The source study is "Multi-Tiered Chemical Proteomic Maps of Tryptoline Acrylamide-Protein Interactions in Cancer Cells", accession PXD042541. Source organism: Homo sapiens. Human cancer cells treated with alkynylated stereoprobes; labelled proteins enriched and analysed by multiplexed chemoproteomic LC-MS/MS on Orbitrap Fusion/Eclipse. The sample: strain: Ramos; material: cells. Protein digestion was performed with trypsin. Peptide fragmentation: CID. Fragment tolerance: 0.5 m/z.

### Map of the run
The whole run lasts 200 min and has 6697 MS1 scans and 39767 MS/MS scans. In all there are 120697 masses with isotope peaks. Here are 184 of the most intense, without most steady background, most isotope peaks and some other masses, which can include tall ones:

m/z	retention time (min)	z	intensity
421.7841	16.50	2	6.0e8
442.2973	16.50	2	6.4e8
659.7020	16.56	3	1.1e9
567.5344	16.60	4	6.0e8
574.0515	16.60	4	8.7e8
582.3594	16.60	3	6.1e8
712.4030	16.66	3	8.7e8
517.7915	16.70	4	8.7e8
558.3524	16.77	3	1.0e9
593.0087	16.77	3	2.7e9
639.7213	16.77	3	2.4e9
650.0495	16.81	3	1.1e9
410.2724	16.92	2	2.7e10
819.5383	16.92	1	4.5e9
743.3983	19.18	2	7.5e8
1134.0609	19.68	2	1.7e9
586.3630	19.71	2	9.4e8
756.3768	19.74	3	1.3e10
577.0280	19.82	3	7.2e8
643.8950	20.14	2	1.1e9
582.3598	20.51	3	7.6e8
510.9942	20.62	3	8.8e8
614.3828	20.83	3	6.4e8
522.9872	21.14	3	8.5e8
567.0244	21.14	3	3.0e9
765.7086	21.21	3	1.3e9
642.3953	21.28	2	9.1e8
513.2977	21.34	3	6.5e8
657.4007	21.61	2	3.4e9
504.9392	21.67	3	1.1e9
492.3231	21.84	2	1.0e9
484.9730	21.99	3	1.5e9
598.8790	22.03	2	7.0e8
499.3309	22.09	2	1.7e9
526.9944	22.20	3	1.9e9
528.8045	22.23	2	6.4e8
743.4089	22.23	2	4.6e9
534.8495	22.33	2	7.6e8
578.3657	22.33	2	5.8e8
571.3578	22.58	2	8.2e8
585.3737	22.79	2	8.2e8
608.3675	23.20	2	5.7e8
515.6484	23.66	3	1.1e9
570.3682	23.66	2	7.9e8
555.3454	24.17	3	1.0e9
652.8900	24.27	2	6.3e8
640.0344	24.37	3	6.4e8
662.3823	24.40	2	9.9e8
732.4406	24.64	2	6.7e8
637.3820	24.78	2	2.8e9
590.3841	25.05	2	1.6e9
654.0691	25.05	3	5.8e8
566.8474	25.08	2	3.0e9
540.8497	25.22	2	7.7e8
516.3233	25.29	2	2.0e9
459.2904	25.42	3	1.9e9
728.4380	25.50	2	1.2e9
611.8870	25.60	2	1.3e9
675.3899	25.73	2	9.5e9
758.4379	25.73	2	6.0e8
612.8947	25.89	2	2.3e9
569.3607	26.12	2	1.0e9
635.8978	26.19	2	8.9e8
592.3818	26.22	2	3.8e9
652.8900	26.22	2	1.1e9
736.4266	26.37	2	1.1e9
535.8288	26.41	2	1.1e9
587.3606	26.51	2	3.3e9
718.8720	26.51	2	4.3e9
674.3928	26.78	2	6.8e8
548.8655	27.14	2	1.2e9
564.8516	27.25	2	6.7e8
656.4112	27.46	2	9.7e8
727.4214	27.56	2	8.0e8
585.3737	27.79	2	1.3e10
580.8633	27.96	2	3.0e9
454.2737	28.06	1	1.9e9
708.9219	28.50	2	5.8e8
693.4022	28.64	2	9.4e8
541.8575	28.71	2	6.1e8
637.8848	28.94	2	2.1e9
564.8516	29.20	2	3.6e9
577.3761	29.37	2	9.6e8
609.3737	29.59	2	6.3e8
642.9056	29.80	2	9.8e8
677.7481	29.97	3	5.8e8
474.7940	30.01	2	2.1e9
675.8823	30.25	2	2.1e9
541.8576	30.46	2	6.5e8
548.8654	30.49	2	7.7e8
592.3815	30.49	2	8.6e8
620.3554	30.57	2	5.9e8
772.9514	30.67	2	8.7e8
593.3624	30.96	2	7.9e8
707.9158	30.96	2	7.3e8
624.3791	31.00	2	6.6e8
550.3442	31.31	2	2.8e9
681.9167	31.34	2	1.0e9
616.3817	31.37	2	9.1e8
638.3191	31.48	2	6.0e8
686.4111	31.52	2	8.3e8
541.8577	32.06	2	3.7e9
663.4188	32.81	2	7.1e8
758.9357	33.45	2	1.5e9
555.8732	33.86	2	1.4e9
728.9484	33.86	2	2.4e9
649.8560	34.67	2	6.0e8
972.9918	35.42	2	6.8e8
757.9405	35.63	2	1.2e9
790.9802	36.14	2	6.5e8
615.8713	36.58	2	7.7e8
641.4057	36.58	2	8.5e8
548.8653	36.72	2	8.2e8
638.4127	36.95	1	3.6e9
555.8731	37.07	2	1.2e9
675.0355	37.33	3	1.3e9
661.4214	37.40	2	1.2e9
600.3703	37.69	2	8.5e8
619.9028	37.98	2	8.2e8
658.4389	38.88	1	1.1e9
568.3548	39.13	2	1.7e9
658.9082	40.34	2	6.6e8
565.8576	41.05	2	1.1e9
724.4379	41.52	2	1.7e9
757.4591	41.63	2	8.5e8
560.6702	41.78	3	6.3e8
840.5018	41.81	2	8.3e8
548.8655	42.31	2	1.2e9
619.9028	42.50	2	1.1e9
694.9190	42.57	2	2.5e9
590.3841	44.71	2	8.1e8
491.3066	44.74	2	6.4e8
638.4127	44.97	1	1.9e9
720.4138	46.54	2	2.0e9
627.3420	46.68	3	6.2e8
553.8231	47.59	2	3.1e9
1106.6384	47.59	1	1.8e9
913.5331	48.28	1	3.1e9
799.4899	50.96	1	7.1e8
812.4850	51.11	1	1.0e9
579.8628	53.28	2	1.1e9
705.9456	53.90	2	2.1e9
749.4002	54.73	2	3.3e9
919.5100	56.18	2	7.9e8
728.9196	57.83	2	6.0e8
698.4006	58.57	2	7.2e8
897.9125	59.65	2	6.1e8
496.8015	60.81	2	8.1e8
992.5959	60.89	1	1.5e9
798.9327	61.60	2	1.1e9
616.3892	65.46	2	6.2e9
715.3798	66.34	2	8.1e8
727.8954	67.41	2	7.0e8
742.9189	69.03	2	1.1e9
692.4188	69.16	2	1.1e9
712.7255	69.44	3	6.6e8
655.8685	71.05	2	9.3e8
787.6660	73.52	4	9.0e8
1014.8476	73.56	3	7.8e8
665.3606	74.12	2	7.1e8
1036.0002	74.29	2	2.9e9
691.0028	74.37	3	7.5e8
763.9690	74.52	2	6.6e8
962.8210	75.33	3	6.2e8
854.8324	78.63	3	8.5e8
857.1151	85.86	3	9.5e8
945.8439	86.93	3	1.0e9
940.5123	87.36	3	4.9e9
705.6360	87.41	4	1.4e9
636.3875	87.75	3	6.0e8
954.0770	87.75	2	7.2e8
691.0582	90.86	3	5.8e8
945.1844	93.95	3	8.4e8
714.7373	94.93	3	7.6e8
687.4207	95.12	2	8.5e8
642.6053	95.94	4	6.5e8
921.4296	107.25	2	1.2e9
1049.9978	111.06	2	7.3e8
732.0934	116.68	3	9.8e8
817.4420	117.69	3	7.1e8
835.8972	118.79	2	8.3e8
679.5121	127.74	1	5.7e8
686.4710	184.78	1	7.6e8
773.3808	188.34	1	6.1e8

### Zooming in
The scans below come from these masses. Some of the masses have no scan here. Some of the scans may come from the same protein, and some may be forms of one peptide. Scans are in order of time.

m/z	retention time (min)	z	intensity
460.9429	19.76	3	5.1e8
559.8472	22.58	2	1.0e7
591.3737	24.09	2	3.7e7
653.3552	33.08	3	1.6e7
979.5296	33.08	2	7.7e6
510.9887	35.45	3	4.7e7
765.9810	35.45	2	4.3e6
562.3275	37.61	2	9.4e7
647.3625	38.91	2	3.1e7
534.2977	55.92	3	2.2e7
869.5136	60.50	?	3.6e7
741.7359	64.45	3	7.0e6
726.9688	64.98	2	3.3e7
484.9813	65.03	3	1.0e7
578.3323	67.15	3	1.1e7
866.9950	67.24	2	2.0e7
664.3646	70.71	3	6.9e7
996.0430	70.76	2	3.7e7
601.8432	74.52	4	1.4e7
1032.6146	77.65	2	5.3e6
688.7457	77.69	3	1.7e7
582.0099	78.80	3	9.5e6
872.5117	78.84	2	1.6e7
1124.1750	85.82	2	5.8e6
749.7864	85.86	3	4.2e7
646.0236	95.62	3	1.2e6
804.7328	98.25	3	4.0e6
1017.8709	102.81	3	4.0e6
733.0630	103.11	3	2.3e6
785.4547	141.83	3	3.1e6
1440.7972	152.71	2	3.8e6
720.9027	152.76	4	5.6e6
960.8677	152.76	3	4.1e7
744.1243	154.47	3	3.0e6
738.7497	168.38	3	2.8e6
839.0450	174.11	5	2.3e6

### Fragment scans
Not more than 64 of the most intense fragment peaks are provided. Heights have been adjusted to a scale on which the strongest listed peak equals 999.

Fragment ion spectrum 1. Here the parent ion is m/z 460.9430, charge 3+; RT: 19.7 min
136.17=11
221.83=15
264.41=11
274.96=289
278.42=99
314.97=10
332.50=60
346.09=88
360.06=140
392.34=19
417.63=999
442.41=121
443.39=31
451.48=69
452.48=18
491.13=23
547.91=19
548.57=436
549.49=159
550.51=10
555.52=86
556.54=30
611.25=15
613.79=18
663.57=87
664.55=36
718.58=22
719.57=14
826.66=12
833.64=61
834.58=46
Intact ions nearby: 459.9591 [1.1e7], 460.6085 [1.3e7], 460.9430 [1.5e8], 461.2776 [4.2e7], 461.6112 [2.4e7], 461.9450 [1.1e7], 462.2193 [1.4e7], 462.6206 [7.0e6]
Ion assignments:
  451.48 y1
  548.57 y2
  718.58 b4-H2O
  360.06 b4-H2O++
  274.96 y2++ or b2++
  417.63 y5++ or b5++
  452.48 y1 M+1
  549.49 y2 M+1
Best match: [+304.2071]-GWSTPPK[+304.2071] - favoured, 70%
From: Complement factor H-related protein 1 (CFHR1, Q03591) (or a close relative), if the peptide is right

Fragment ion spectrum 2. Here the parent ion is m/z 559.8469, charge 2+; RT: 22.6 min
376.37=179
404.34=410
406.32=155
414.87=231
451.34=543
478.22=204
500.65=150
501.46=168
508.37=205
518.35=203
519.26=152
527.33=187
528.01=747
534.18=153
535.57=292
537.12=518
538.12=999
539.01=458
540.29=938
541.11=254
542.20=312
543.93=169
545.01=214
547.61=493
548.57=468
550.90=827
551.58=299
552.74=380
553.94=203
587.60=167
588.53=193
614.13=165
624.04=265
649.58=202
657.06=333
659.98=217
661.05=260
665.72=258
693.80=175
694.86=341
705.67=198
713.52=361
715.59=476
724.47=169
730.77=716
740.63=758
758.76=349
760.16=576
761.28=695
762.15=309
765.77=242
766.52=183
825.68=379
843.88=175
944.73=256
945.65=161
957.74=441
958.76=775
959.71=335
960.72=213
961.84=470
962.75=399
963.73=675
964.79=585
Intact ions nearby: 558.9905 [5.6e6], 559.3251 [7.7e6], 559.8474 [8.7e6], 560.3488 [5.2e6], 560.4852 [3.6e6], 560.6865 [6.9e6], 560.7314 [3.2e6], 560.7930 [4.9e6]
Ion assignments:
  715.59 y7
  404.34 b1
  944.73 b7
  376.37 a1
  550.90 p-H2O++
  945.65 b7 M+1
Best match: [+304.2071]-VSGLVPSR - uncertain, 50%
From: Transmembrane protein 107 (TMEM107, Q6UX40), if the peptide is right

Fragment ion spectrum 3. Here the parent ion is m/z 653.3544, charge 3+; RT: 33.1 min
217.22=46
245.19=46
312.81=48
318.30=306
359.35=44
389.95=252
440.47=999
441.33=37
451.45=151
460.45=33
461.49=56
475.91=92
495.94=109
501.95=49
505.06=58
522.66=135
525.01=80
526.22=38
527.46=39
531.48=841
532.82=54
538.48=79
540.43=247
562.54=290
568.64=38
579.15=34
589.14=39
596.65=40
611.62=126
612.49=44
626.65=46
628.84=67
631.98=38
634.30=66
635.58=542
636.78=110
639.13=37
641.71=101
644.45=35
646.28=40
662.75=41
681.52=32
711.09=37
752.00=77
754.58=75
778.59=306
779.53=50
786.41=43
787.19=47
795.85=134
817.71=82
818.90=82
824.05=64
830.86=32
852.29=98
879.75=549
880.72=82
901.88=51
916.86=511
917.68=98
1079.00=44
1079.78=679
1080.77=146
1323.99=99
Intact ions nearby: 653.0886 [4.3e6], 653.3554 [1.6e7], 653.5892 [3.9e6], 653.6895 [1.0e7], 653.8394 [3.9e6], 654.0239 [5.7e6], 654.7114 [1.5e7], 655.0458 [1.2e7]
Ion assignments:
  451.45 y1
  538.48 y2
  635.58 y3
  318.30 y3++
  879.75 y5
  440.47 y5++
  475.91 y6++
  461.49 b6++
  505.06 b7++
  1079.78 b8
  540.43 b8++
  589.14 b9++
  1323.99 b10
  662.75 b10++
  711.09 b11++
  754.58 b12++
  495.94 b7-H2O++
  531.48 b8-H2O++
  636.78 y3 M+1
  880.72 y5 M+1
  1080.77 b8 M+1
Best match: [+304.2071]-AESSQNSAPFPSK[+304.2071] - secure, 99%
From: Transcription factor E2F8 (E2F8, A0AVK6)

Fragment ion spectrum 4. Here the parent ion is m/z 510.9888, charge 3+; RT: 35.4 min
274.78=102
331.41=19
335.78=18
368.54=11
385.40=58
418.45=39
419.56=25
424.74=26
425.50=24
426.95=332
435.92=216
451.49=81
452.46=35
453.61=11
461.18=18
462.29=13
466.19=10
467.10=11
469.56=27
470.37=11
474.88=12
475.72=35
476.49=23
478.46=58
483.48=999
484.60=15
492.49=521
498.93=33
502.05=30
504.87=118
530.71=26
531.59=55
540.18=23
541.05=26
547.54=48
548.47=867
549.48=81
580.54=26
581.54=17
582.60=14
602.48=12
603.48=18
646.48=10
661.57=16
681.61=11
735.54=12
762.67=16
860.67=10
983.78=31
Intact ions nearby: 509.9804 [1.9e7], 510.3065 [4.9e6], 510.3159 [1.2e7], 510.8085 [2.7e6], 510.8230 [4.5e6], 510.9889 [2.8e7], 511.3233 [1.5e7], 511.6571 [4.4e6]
Ion assignments:
  451.49 y1
  548.47 y2
  274.78 y2++
  385.40 b4++
  435.92 b5++
  983.78 b6
  492.49 b6++
  541.05 b7++
  426.95 b5-H2O++
  483.48 b6-H2O++
  549.48 y2 M+1
Best match: [+304.2071]-HVEVTLPK[+304.2071] - secure, 99%
From: Nuclear GTPase SLIP-GC (NUGGC, Q68CJ6)

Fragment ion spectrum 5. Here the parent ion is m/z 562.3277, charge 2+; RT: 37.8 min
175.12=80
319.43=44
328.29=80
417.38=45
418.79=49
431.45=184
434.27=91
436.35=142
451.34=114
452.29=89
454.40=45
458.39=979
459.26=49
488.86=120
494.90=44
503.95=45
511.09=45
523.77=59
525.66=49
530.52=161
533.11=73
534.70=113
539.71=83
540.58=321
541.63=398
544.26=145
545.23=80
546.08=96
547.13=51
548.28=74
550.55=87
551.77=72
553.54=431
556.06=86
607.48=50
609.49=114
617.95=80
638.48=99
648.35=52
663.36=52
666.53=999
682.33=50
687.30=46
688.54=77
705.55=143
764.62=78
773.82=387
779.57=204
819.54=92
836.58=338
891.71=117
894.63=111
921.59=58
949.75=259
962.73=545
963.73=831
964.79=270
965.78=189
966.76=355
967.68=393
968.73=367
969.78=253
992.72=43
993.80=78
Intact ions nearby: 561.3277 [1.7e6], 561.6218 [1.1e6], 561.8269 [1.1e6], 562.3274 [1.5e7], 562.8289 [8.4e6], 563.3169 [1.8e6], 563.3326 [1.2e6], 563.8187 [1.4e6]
Ion assignments:
  175.12 y1
  458.39 y4
  688.54 y6
  436.35 b1
  666.53 b3
  779.57 b4
  836.58 b5
  949.75 b6
  328.29 y3-NH3
  648.35 b3-H2O
  638.48 a3
  553.54 p-H2O++
  459.26 y4 M+1
Best match: [+304.2071]-MTEIGIR - probable, 85%
From: Nuclear GTPase SLIP-GC (NUGGC, Q68CJ6)

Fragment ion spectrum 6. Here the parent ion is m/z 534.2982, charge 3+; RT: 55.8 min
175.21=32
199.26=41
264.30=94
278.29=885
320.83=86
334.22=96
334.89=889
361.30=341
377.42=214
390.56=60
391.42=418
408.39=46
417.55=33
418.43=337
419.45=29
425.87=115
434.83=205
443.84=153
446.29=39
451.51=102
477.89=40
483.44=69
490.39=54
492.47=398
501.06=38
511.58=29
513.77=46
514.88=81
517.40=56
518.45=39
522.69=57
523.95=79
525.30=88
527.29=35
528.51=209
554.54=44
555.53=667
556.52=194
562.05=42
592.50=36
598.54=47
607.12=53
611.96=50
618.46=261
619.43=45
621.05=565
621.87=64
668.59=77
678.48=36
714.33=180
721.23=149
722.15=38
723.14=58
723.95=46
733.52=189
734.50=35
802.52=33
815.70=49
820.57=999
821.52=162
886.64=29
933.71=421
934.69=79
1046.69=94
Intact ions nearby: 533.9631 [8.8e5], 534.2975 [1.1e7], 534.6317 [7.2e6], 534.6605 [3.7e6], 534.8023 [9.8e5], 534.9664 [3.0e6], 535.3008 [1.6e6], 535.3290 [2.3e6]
Ion assignments:
  175.21 y1
  361.30 y2
  490.39 y3
  618.46 y4
  733.52 y5
  820.57 y6
  933.71 y7
  1046.69 y8
  523.95 y8++
  592.50 y9++
  418.43 b1
  555.53 b2
  278.29 b2++
  668.59 b3
  334.89 b3++
  391.42 b4++
  434.83 b5++
  492.47 b6++
  621.05 b8++
  714.33 b9++
  802.52 y6-H2O
  514.88 y8-H2O++
  425.87 b5-H2O++
  483.44 b6-H2O++
  528.51 p-H2O+++
  419.45 b1 M+1
  619.43 y4 M+1
  734.50 y5 M+1
  821.52 y6 M+1
  934.69 y7 M+1
Best match: [+304.2071]-IHLLSDQEWR - secure, 99%
From: Nuclear GTPase SLIP-GC (NUGGC, Q68CJ6)

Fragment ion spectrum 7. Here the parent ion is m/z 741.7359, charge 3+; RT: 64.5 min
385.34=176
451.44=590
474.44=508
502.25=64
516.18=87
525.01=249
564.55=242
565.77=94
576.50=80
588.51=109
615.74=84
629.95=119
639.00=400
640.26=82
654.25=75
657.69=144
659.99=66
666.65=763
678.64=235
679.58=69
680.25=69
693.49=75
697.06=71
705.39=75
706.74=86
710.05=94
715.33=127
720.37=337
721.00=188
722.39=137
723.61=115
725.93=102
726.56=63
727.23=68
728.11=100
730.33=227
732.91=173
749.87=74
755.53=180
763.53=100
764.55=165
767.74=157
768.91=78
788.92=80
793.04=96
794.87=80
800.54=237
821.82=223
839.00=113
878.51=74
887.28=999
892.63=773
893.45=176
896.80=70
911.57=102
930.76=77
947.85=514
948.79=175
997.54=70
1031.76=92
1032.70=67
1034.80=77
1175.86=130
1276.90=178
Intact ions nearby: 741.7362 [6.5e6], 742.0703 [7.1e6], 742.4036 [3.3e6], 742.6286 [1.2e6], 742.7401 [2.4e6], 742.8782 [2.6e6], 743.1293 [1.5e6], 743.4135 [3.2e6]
Ion assignments:
  451.44 y1
  564.55 y2
  678.64 y3
  947.85 y6
  474.44 y6++
  525.01 y7++
  666.65 y9++
  763.53 b5
  892.63 b6
  1175.86 b8
  588.51 b8++
  1276.90 b9
  639.00 b9++
  887.28 b14++
  930.76 y6-NH3
  1031.76 y7-NH3
  657.69 y9-H2O++
  629.95 b9-H2O++
  764.55 b12-H2O++
  679.58 y3 M+1
  893.45 b6 M+1
  948.79 y6 M+1
  1032.70 y7-NH3 M+1
Best match: [+304.2071]-EGSQGEPWTPTANLK[+304.2071] - secure, 98%
From: Transcription factor E2F8 (E2F8, A0AVK6)

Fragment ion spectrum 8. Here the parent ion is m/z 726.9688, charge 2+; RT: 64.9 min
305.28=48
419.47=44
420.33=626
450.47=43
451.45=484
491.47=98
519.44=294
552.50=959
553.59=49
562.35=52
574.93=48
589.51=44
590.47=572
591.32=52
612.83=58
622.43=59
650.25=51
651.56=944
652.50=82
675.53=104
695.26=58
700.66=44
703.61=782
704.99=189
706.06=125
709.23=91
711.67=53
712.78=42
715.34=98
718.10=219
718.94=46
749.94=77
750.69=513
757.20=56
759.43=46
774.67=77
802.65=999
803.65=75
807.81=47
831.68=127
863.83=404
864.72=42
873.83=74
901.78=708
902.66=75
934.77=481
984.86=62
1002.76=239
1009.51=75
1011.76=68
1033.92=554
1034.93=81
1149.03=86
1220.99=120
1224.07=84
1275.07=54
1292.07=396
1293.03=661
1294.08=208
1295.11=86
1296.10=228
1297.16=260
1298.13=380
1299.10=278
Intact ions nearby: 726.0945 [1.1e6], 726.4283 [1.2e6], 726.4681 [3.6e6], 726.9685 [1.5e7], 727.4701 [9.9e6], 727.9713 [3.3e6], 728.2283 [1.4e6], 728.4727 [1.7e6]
Ion assignments:
  451.45 y1
  552.50 y2
  651.56 y3
  750.69 y4
  863.83 y5
  934.77 y6
  1033.92 y7
  420.33 b1
  519.44 b2
  590.47 b3
  703.61 b4
  802.65 b5
  901.78 b6
  1002.76 b7
  984.86 b7-H2O
  491.47 a2
  562.35 a3
  675.53 a4
  774.67 a5
  718.10 p-H2O++
  553.59 y2 M+1
  591.32 b3 M+1
  652.50 y3 M+1
  803.65 b5 M+1
  864.72 y5 M+1
  902.66 b6 M+1
  1034.93 y7 M+1
Best match: [+304.2071]-DVALVVTK[+304.2071] - secure, 99%
From: Nuclear GTPase SLIP-GC (NUGGC, Q68CJ6)

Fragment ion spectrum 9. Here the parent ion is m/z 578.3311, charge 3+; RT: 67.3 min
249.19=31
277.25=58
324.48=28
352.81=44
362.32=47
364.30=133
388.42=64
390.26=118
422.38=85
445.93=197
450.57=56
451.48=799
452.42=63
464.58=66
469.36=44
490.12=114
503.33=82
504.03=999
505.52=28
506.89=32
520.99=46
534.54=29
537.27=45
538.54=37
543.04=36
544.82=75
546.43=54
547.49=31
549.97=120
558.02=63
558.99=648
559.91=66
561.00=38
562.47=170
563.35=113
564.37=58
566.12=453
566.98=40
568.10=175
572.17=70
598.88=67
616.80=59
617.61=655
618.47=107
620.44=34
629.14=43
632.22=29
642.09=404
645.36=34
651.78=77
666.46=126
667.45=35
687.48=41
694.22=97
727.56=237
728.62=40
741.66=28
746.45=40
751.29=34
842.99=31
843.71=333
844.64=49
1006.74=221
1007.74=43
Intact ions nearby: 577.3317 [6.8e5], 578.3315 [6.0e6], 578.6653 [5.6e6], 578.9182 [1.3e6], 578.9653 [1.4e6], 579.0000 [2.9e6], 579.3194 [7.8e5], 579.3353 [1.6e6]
Ion assignments:
  451.48 y1
  727.56 y3
  364.30 y3++
  445.93 y4++
  558.99 y6++
  546.43 b2
  617.61 b3
  843.71 b5
  422.38 b5++
  1006.74 b6
  504.03 b6++
  642.09 b8++
  562.47 y2-H2O
  549.97 y6-H2O++
  452.42 y1 M+1
  618.47 b3 M+1
  728.62 y3 M+1
  844.64 b5 M+1
  1007.74 b6 M+1
Best match: [+304.2071]-QIAPEYFEK[+304.2071] - secure, 98%
From: Protein DENND6A (DENND6A, Q8IWF6)

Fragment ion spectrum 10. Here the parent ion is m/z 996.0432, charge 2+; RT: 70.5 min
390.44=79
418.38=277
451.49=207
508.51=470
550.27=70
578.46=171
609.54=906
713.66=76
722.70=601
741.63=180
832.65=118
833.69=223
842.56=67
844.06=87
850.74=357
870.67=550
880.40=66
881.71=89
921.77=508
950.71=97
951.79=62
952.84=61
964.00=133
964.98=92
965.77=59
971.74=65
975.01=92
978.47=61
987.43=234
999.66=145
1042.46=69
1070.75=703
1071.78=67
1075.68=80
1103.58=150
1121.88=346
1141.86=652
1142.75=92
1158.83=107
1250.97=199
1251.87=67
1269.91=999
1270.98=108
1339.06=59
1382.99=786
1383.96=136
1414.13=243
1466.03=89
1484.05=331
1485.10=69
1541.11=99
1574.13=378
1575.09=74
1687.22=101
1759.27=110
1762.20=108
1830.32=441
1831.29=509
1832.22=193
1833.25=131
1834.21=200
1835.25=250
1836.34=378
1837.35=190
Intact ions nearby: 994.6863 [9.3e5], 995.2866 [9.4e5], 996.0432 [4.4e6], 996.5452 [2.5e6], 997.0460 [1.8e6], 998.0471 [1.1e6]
Ion assignments:
  451.49 y1
  508.51 y2
  609.54 y3
  722.70 y4
  850.74 y5
  921.77 y6
  1121.88 y8
  1250.97 y9
  1414.13 y10
  1574.13 y11
  418.38 b1
  578.46 b2
  741.63 b3
  870.67 b4
  999.66 b5
  1070.75 b6
  1141.86 b7
  1269.91 b8
  1382.99 b9
  1484.05 b10
  1541.11 b11
  832.65 y5-H2O
  833.69 y5-NH3
  1466.03 b10-H2O
  390.44 a1
  713.66 a3
  842.56 a4
  971.74 a5
  987.43 p-H2O++
  1071.78 b6 M+1
  1142.75 b7 M+1
  1270.98 b8 M+1
  1383.96 b9 M+1
  1485.10 b10 M+1
  1575.09 y11 M+1
Best match: [+304.2071]-LC[+57.0215]YEEAAQITGK[+304.2071] - secure, 99%
From: Nuclear GTPase SLIP-GC (NUGGC, Q68CJ6)

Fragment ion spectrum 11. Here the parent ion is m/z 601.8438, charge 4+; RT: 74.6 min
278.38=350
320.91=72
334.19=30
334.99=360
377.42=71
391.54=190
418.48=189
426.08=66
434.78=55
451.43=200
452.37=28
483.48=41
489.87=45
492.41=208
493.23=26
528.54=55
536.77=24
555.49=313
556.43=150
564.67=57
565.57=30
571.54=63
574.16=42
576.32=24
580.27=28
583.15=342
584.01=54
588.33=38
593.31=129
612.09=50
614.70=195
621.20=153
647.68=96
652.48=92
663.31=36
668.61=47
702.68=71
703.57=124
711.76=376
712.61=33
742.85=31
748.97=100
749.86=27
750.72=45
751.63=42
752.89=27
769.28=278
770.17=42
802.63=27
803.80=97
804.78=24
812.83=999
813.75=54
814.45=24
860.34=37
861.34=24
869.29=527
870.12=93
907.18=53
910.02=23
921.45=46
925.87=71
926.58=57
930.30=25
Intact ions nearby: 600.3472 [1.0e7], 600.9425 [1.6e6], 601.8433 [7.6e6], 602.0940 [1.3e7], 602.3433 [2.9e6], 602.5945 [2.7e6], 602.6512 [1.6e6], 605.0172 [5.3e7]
Compared with scan 6, the neutral mass is about 803.47 Da heavier. The peaks in common include scan 6's b1, b2, b2++, b3, b3++, b4++, b6++ and b8++.
Ion assignments:
  451.43 y1
  583.15 y6++
  647.68 y7++
  711.76 y8++
  769.28 y9++
  812.83 y10++
  869.29 y11++
  418.48 b1
  555.49 b2
  278.38 b2++
  668.61 b3
  334.99 b3++
  391.54 b4++
  492.41 b6++
  621.20 b8++
  614.70 b12+++
  652.48 b13+++
  803.80 y10-H2O++
  452.37 y1 M+1
Best match: [+304.2071]-IHLLSDQEWREELK[+304.2071] - secure, 99%
From: Nuclear GTPase SLIP-GC (NUGGC, Q68CJ6)

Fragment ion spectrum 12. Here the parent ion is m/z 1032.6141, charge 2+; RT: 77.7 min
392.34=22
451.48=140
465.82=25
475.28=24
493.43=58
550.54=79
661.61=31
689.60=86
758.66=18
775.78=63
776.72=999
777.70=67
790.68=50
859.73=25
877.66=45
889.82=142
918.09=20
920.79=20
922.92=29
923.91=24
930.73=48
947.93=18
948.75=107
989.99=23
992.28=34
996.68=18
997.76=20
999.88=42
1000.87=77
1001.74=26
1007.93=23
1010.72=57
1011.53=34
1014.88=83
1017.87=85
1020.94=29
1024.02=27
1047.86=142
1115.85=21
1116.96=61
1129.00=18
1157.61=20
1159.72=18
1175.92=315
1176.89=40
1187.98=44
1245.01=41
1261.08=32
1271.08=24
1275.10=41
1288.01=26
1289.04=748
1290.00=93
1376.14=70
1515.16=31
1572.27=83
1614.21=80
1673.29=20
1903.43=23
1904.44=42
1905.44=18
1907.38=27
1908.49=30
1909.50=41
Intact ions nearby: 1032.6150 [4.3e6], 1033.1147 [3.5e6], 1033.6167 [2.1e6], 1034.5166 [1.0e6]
Ion assignments:
  451.48 y1
  550.54 y2
  776.72 y4
  889.82 y5
  1017.87 y6
  1116.96 y7
  1187.98 y8
  1275.10 y9
  1376.14 y10
  1572.27 y12
  1673.29 y13
  392.34 b1
  493.43 b2
  689.60 b4
  790.68 b5
  877.66 b6
  948.75 b7
  1047.86 b8
  1175.92 b9
  1289.04 b10
  1515.16 b12
  1614.21 b13
  758.66 y4-H2O
  999.88 y6-H2O
  1000.87 y6-NH3
  859.73 b6-H2O
  930.73 b7-H2O
  1271.08 b10-H2O
  920.79 a7
  1024.02 p-H2O++
  777.70 y4 M+1
  1001.74 y6-NH3 M+1
  1176.89 b9 M+1
  1290.00 b10 M+1
Best match: [+304.2071]-STPVTSAVQIPEVK[+304.2071] - secure, 99%
From: Zinc finger RNA-binding protein (ZFR, Q96KR1)

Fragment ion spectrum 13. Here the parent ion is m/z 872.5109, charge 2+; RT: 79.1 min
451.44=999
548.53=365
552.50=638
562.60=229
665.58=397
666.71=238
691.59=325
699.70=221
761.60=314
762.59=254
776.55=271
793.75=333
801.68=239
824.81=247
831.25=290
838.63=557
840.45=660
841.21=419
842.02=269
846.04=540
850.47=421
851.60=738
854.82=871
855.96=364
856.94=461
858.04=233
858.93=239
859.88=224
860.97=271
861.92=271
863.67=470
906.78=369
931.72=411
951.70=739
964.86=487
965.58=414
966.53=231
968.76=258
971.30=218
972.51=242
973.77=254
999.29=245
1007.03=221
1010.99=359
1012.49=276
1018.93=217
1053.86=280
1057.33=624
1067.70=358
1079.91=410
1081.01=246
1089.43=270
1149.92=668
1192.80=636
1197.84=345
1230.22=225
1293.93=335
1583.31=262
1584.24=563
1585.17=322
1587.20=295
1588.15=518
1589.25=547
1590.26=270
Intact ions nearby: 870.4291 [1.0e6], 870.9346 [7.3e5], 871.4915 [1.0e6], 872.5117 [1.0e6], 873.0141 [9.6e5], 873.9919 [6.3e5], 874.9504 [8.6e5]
Ion assignments:
  451.44 y1
  552.50 y2
  665.58 y3
  793.75 y4
  906.78 y5
  1053.86 y6
  562.60 b2
  691.59 b3
  838.63 b4
  951.70 b5
  1192.80 b7
  1293.93 b8
  776.55 y4-NH3
  863.67 p-H2O++
Best match: [+304.2071]-EQEFLQLTK[+304.2071] - secure, 99%
From: Kelch repeat and BTB domain-containing protein 8 (KBTBD8, Q8NFY9)

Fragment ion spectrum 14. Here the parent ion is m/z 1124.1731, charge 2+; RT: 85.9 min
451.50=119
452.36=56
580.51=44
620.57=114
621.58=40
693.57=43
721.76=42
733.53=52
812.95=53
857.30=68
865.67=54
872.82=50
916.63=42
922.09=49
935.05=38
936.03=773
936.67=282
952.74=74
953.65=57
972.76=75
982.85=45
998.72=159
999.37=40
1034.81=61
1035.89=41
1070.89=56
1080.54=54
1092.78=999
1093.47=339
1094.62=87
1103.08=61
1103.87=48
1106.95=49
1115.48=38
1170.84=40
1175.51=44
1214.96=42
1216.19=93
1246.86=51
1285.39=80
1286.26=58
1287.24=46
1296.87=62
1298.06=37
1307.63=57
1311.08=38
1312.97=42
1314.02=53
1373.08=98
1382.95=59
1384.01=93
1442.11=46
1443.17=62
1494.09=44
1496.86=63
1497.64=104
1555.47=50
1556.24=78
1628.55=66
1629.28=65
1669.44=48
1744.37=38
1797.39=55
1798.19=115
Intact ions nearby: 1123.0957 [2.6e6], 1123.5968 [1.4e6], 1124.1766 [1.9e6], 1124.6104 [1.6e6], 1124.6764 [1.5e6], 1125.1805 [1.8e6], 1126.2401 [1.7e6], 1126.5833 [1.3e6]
Ion assignments:
  451.50 y1
  580.51 y2
  693.57 y3
  936.03 y5
  1034.81 y6
  1312.97 b6
  1442.11 b7
  1115.48 p-H2O++
  1035.89 y6 M+1
Best match: [+304.2071]-FAEEK[+304.2071]VELLEK[+304.2071] - probable, 95%
From: Nuclear GTPase SLIP-GC (NUGGC, Q68CJ6)

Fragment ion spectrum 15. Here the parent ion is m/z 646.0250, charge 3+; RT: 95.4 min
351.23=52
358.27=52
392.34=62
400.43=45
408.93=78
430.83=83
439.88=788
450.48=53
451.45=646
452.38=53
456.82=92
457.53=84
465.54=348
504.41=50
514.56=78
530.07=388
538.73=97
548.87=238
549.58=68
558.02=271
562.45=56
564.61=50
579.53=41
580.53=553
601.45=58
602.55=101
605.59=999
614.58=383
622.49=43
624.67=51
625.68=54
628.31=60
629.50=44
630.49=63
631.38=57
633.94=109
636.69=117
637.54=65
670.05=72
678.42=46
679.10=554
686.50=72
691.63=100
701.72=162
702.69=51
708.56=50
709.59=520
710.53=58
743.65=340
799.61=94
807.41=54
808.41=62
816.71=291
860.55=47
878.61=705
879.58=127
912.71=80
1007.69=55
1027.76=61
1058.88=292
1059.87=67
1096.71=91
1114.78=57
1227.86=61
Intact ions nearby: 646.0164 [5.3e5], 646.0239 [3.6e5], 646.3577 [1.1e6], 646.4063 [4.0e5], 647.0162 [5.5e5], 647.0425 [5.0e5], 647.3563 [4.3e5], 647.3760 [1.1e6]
Ion assignments:
  451.45 y1
  580.53 y2
  709.59 y3
  392.34 b1
  799.61 b4
  912.71 b5
  456.82 b5++
  1027.76 b6
  514.56 b6++
  1114.78 b7
  558.02 b7++
  1227.86 b8
  614.58 b8++
  679.10 b9++
  743.65 b10++
  562.45 y2-H2O
  691.63 y3-H2O
  1007.69 y6-NH3
  1096.71 b7-H2O
  548.87 b7-H2O++
  605.59 b8-H2O++
  670.05 b9-H2O++
  452.38 y1 M+1
  710.53 y3 M+1
Best match: [+304.2071]-SPFYLDSLEEK[+304.2071] - secure, 99%
From: Helicase SRCAP (SRCAP, Q6ZRS2)

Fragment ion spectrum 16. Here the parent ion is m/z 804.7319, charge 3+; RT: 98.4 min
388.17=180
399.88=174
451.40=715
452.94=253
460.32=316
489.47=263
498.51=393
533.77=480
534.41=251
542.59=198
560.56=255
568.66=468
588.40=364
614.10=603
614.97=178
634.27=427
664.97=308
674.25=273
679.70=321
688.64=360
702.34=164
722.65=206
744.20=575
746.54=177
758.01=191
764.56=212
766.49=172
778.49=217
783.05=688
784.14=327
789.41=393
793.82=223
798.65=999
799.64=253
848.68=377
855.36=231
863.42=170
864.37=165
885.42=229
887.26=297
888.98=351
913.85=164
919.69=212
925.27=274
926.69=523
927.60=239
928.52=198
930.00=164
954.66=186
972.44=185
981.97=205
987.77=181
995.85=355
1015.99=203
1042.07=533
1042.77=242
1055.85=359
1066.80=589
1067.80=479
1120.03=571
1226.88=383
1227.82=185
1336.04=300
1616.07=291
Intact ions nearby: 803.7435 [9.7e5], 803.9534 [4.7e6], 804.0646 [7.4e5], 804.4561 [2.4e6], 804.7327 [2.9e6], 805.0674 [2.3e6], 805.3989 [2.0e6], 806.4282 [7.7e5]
Ion assignments:
  460.32 y4
  588.40 y5
  798.65 y7
  399.88 y7++
  926.69 y8
  1055.85 y9
  674.25 y11++
  783.05 y13++
  489.47 b2
  560.56 b3
  688.64 b4
  848.68 b5
  995.85 b6
  1066.80 b7
  1226.88 b8
  679.70 b9++
  744.20 b10++
  1120.03 b17++
  542.59 b3-H2O
  799.64 y7 M+1
  927.60 y8 M+1
  1067.80 b7 M+1
  1227.82 b8 M+1
Best match: [+304.2071]-AIAQC[+57.0215]FAC[+57.0215]MEQPLQEGVR - secure, 99%
From: Nuclear GTPase SLIP-GC (NUGGC, Q68CJ6)

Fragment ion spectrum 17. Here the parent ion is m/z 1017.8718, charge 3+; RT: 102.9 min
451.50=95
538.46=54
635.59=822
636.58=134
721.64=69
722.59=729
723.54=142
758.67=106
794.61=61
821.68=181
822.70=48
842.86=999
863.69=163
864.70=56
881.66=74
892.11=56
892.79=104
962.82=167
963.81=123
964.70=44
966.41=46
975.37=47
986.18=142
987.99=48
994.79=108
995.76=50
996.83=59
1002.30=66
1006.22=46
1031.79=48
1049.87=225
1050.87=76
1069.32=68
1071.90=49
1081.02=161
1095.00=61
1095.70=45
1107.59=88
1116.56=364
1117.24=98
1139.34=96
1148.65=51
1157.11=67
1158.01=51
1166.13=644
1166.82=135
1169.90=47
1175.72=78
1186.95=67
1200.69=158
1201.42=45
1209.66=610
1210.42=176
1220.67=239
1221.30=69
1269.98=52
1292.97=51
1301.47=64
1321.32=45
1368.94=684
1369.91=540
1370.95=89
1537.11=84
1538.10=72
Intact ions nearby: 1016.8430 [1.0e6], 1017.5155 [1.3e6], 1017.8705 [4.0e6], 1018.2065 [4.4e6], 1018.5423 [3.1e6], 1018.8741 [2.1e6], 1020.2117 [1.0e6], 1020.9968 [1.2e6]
Ion assignments:
  451.50 y1
  538.46 y2
  635.59 y3
  722.59 y4
  821.68 y5
  892.79 y6
  758.67 y13++
  842.86 y15++
  892.11 y16++
  986.18 y18++
  994.79 b9
  1368.94 b13
  1537.11 b15
  1081.02 b22++
  1301.47 b27++
  1071.90 b22-H2O++
  636.58 y3 M+1
  723.54 y4 M+1
  822.70 y5 M+1
  995.76 b9 M+1
  1369.91 b13 M+1
  1538.10 b15 M+1
Best match: QPSWDPSPVSSTVPAPSPLSAAAVSPSK[+304.2071] - probable, 90%
From: Reticulon-4 (RTN4, Q9NQC3)

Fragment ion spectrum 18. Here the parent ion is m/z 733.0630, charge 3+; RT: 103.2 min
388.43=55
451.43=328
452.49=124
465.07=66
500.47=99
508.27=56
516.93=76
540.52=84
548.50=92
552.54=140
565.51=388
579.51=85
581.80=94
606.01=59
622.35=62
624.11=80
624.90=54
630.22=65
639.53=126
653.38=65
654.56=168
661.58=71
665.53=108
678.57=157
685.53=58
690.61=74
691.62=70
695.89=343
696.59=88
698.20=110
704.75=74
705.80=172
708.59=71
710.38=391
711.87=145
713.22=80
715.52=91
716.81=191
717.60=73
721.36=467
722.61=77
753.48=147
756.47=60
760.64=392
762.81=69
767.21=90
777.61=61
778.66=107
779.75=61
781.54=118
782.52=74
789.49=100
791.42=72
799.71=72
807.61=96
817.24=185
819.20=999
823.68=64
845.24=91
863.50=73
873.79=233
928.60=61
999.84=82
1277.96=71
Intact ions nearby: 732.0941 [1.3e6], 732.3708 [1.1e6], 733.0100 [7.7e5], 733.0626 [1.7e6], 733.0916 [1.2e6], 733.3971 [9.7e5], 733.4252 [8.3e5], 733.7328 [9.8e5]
Ion assignments:
  451.43 y1
  565.51 y2
  678.57 y3
  807.61 y4
  873.79 y12++
  928.60 b5
  500.47 b6++
  581.80 b7++
  639.53 b8++
  695.89 b9++
  760.64 b10++
  817.24 b11++
  548.50 y2-NH3
  661.58 y3-NH3
  789.49 y4-H2O
  781.54 b4-H2O
  452.49 y1 M+1
  782.52 b4-H2O M+1
Best match: [+304.2071]-M[+15.9949]FTVEAYDIELNK[+304.2071] - secure, 99%
From: Kelch repeat and BTB domain-containing protein 8 (KBTBD8, Q8NFY9)

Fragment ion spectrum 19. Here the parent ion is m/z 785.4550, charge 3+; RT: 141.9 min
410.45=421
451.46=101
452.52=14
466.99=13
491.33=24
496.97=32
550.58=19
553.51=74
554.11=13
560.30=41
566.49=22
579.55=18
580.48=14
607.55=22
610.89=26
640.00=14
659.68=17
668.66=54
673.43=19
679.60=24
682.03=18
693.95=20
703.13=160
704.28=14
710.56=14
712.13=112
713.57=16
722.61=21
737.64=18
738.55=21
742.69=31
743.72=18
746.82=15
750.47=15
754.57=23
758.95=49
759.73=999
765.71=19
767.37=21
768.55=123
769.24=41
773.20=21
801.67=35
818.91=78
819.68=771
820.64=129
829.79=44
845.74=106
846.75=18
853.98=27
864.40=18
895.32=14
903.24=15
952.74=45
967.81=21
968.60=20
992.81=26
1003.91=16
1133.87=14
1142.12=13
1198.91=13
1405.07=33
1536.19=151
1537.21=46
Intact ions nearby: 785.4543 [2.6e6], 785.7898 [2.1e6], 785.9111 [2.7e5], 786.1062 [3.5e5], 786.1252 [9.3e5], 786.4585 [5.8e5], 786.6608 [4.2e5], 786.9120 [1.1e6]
Ion assignments:
  451.46 y1
  607.55 y3
  722.61 y4
  819.68 y5
  410.45 y5++
  845.74 b5
  992.81 b6
  668.66 b9++
  712.13 b10++
  1536.19 b11
  768.55 b11++
  952.74 b15++
  801.67 y5-H2O
  1405.07 b10-H2O
  703.13 b10-H2O++
  759.73 b11-H2O++
  452.52 y1 M+1
  820.64 y5 M+1
  846.75 b5 M+1
  1537.21 b11 M+1
Best match: [+304.2071]-LIQSVFLDDSIPN[+0.9840]GVK[+304.2071] - probable, 85%
From: Nuclear GTPase SLIP-GC (NUGGC, Q68CJ6)

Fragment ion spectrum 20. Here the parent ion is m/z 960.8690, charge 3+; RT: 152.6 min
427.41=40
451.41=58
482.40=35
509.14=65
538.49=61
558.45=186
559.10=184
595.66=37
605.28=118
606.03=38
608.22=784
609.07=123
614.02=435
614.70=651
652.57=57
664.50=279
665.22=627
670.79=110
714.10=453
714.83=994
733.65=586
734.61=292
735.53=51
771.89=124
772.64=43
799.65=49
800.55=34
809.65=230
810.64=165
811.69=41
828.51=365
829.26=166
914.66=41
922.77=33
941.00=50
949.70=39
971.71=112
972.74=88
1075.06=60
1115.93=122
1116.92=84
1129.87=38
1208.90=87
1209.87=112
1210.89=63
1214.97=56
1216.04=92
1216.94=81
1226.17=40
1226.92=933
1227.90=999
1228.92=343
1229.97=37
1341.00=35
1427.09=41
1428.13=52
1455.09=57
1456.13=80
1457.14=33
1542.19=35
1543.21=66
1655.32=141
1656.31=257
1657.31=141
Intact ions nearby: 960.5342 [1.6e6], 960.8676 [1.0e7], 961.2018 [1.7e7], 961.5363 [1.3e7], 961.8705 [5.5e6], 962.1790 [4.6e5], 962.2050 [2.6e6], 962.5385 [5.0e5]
Ion assignments:
  451.41 y1
  538.49 y2
  652.57 y3
  799.65 y4
  914.66 y5
  971.71 y6
  1129.87 y8
  1226.92 y9
  614.02 y9++
  670.79 y10++
  1455.09 y11
  1075.06 y18++
  733.65 b4
  1115.93 b8
  1214.97 b9
  608.22 b9++
  1427.09 b11
  714.10 b11++
  1542.19 b12
  771.89 b12++
  1655.32 b13
  1216.04 b21++
  1208.90 y9-H2O
  1209.87 y9-NH3
  734.61 b4 M+1
  972.74 y6 M+1
  1116.92 b8 M+1
  1210.89 y9-NH3 M+1
Best match: [+304.2071]-SDLIPEGVVLVDIPGTGDFNSK[+304.2071] - secure, 99%
From: Nuclear GTPase SLIP-GC (NUGGC, Q68CJ6)

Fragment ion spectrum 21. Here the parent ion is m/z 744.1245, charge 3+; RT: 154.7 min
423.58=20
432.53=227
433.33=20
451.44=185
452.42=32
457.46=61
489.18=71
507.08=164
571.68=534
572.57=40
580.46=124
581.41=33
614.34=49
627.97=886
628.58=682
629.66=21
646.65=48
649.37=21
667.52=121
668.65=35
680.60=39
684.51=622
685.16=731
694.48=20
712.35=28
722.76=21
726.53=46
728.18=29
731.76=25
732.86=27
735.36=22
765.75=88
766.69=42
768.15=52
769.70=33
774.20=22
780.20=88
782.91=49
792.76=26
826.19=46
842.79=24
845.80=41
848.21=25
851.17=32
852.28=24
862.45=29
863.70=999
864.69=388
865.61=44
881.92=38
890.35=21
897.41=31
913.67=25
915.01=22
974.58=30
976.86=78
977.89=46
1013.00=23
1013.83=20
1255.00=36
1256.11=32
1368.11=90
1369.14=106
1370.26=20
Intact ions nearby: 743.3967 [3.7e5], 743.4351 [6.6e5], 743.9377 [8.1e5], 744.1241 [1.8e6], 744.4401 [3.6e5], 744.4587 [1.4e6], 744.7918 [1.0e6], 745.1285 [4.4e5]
Ion assignments:
  451.44 y1
  580.46 y2
  667.52 y3
  863.70 y5
  432.53 y5++
  976.86 y6
  646.65 b3
  842.79 b5
  913.67 b6
  507.08 b7++
  571.68 b8++
  1255.00 b9
  627.97 b9++
  1368.11 b10
  684.51 b10++
  826.19 b13++
  452.42 y1 M+1
  581.41 y2 M+1
  668.65 y3 M+1
  864.69 y5 M+1
  977.89 y6 M+1
  1256.11 b9 M+1
Best match: [+304.2071]-DLLPVAVEILPVSEK[+304.2071] - secure, 99%
From: Helicase SRCAP (SRCAP, Q6ZRS2)

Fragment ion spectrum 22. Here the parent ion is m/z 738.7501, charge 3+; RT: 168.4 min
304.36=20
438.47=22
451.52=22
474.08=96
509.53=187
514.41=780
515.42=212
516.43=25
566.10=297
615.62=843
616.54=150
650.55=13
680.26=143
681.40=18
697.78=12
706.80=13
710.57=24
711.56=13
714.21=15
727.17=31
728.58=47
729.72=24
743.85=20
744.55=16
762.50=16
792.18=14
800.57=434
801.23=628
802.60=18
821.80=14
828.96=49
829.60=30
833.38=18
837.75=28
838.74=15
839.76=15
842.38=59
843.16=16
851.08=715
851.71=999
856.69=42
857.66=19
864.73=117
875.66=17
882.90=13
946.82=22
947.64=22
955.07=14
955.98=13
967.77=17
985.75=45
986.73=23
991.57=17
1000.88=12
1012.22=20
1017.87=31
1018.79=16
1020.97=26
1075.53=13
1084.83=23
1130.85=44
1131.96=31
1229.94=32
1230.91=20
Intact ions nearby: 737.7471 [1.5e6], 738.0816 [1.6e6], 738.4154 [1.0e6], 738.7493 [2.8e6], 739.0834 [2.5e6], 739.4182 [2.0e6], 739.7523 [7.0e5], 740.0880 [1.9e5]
Ion assignments:
  304.36 y2
  514.41 y4
  728.58 y6
  856.69 y7
  985.75 y8
  1084.83 y9
  727.17 y13++
  946.82 b6
  474.08 b6++
  1017.87 b7
  509.53 b7++
  1130.85 b8
  566.10 b8++
  1229.94 b9
  680.26 b10++
  800.57 b12++
  851.08 b13++
  1020.97 b16++
  710.57 y6-H2O
  615.62 y5 or b9++
  515.42 y4 M+1
  711.56 y6-H2O M+1
  729.72 y6 M+1
  986.73 y8 M+1
  1018.79 b7 M+1
  1131.96 b8 M+1
  1230.91 b9 M+1
Best match: [+304.2071]-AEQEIAALVEQLTPIER - secure, 99%
From: Helicase SRCAP (SRCAP, Q6ZRS2)

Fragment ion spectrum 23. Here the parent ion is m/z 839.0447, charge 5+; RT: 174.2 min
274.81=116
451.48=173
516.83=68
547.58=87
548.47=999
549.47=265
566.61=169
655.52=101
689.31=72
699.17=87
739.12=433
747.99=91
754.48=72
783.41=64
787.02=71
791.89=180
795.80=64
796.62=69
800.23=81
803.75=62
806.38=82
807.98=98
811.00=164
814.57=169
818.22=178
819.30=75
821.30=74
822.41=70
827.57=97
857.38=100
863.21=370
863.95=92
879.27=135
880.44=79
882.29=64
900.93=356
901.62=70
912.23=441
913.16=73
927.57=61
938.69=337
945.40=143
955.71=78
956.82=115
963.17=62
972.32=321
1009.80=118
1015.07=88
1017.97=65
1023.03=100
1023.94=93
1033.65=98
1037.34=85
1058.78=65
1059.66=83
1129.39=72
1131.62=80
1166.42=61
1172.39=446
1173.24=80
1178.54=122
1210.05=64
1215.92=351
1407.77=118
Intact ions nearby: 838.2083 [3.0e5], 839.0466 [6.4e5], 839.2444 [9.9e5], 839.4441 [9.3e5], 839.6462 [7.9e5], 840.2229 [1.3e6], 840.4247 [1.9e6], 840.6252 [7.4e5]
Ion assignments:
  451.48 y1
  548.47 y2
  274.81 y2++
  803.75 y11++
  1131.62 b8
  747.99 b11++
  955.71 b15++
  1037.34 b16++
  901.62 b6-H2O
  549.47 y2 M+1
Best match: [+304.2071]-VLEASDLVYTVSAQEYWQQALLTEEETEIPK[+304.2071] - uncertain, 60%
From: Nuclear GTPase SLIP-GC (NUGGC, Q68CJ6), if the peptide is right

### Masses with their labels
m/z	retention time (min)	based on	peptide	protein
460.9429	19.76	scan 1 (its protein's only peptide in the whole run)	[+304.2071]-GWSTPPK[+304.2071] (uncertain)	CFHR1 (or a close relative), if the peptide is right (rests on one peptide)
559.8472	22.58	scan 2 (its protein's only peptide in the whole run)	[+304.2071]-VSGLVPSR (uncertain)	TMEM107, if the peptide is right (rests on one peptide)
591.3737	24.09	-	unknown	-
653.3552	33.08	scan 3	[+304.2071]-AESSQNSAPFPSK[+304.2071]	E2F8
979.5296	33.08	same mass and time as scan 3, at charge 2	[+304.2071]-AESSQNSAPFPSK[+304.2071]	E2F8
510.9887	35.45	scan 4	[+304.2071]-HVEVTLPK[+304.2071]	NUGGC
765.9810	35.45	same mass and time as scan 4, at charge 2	[+304.2071]-HVEVTLPK[+304.2071]	NUGGC
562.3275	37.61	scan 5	[+304.2071]-MTEIGIR	NUGGC
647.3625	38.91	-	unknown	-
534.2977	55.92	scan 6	[+304.2071]-IHLLSDQEWR	NUGGC
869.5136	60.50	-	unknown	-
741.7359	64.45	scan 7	[+304.2071]-EGSQGEPWTPTANLK[+304.2071]	E2F8
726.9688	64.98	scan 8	[+304.2071]-DVALVVTK[+304.2071]	NUGGC
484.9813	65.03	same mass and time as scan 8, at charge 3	[+304.2071]-DVALVVTK[+304.2071]	NUGGC
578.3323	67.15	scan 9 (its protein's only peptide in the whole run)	[+304.2071]-QIAPEYFEK[+304.2071]	DENND6A (rests on one peptide)
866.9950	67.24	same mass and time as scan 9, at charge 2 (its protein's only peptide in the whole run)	[+304.2071]-QIAPEYFEK[+304.2071]	DENND6A (rests on one peptide)
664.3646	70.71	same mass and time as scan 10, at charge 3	[+304.2071]-LC[+57.0215]YEEAAQITGK[+304.2071]	NUGGC
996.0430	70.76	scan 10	[+304.2071]-LC[+57.0215]YEEAAQITGK[+304.2071]	NUGGC
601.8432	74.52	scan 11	[+304.2071]-IHLLSDQEWREELK[+304.2071]	NUGGC
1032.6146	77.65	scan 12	[+304.2071]-STPVTSAVQIPEVK[+304.2071]	ZFR
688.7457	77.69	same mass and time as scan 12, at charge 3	[+304.2071]-STPVTSAVQIPEVK[+304.2071]	ZFR
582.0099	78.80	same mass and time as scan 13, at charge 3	[+304.2071]-EQEFLQLTK[+304.2071]	KBTBD8
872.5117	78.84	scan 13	[+304.2071]-EQEFLQLTK[+304.2071]	KBTBD8
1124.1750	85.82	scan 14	[+304.2071]-FAEEK[+304.2071]VELLEK[+304.2071]	NUGGC
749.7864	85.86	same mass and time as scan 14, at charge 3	[+304.2071]-FAEEK[+304.2071]VELLEK[+304.2071]	NUGGC
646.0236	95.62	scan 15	[+304.2071]-SPFYLDSLEEK[+304.2071]	SRCAP
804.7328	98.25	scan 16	[+304.2071]-AIAQC[+57.0215]FAC[+57.0215]MEQPLQEGVR	NUGGC
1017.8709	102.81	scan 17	QPSWDPSPVSSTVPAPSPLSAAAVSPSK[+304.2071]	RTN4
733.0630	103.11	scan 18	[+304.2071]-M[+15.9949]FTVEAYDIELNK[+304.2071]	KBTBD8
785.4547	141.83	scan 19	[+304.2071]-LIQSVFLDDSIPN[+0.9840]GVK[+304.2071]	NUGGC
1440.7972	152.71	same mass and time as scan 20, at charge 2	[+304.2071]-SDLIPEGVVLVDIPGTGDFNSK[+304.2071]	NUGGC
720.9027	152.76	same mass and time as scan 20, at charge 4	[+304.2071]-SDLIPEGVVLVDIPGTGDFNSK[+304.2071]	NUGGC
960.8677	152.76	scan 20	[+304.2071]-SDLIPEGVVLVDIPGTGDFNSK[+304.2071]	NUGGC
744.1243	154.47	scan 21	[+304.2071]-DLLPVAVEILPVSEK[+304.2071]	SRCAP
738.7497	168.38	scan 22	[+304.2071]-AEQEIAALVEQLTPIER	SRCAP
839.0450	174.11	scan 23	[+304.2071]-VLEASDLVYTVSAQEYWQQALLTEEETEIPK[+304.2071] (uncertain)	NUGGC, if the peptide is right

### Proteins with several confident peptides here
- Scans 3 and 7: 2 peptides of Transcription factor E2F8 (E2F8, A0AVK6). These scans cover residues 50-64 and 424-436 of its 867 residues.
- Scans 4, 5, 6, 8, 10, 11, 14, 16, 19 and 20: 10 peptides of Nuclear GTPase SLIP-GC (NUGGC, Q68CJ6). These scans cover residues 68-83, 154-167, 271-300, 348-355, 494-522, 614-620 and 669-680 of its 796 residues. Scan 23 may belong here too.
- Scans 13 and 18: 2 peptides of Kelch repeat and BTB domain-containing protein 8 (KBTBD8, Q8NFY9). These scans cover residues 185-193 and 496-508 of its 601 residues.
- Scans 15, 21 and 22: 3 peptides of Helicase SRCAP (SRCAP, Q6ZRS2). These scans cover residues 1882-1892, 2298-2314 and 2584-2598 of its 3230 residues.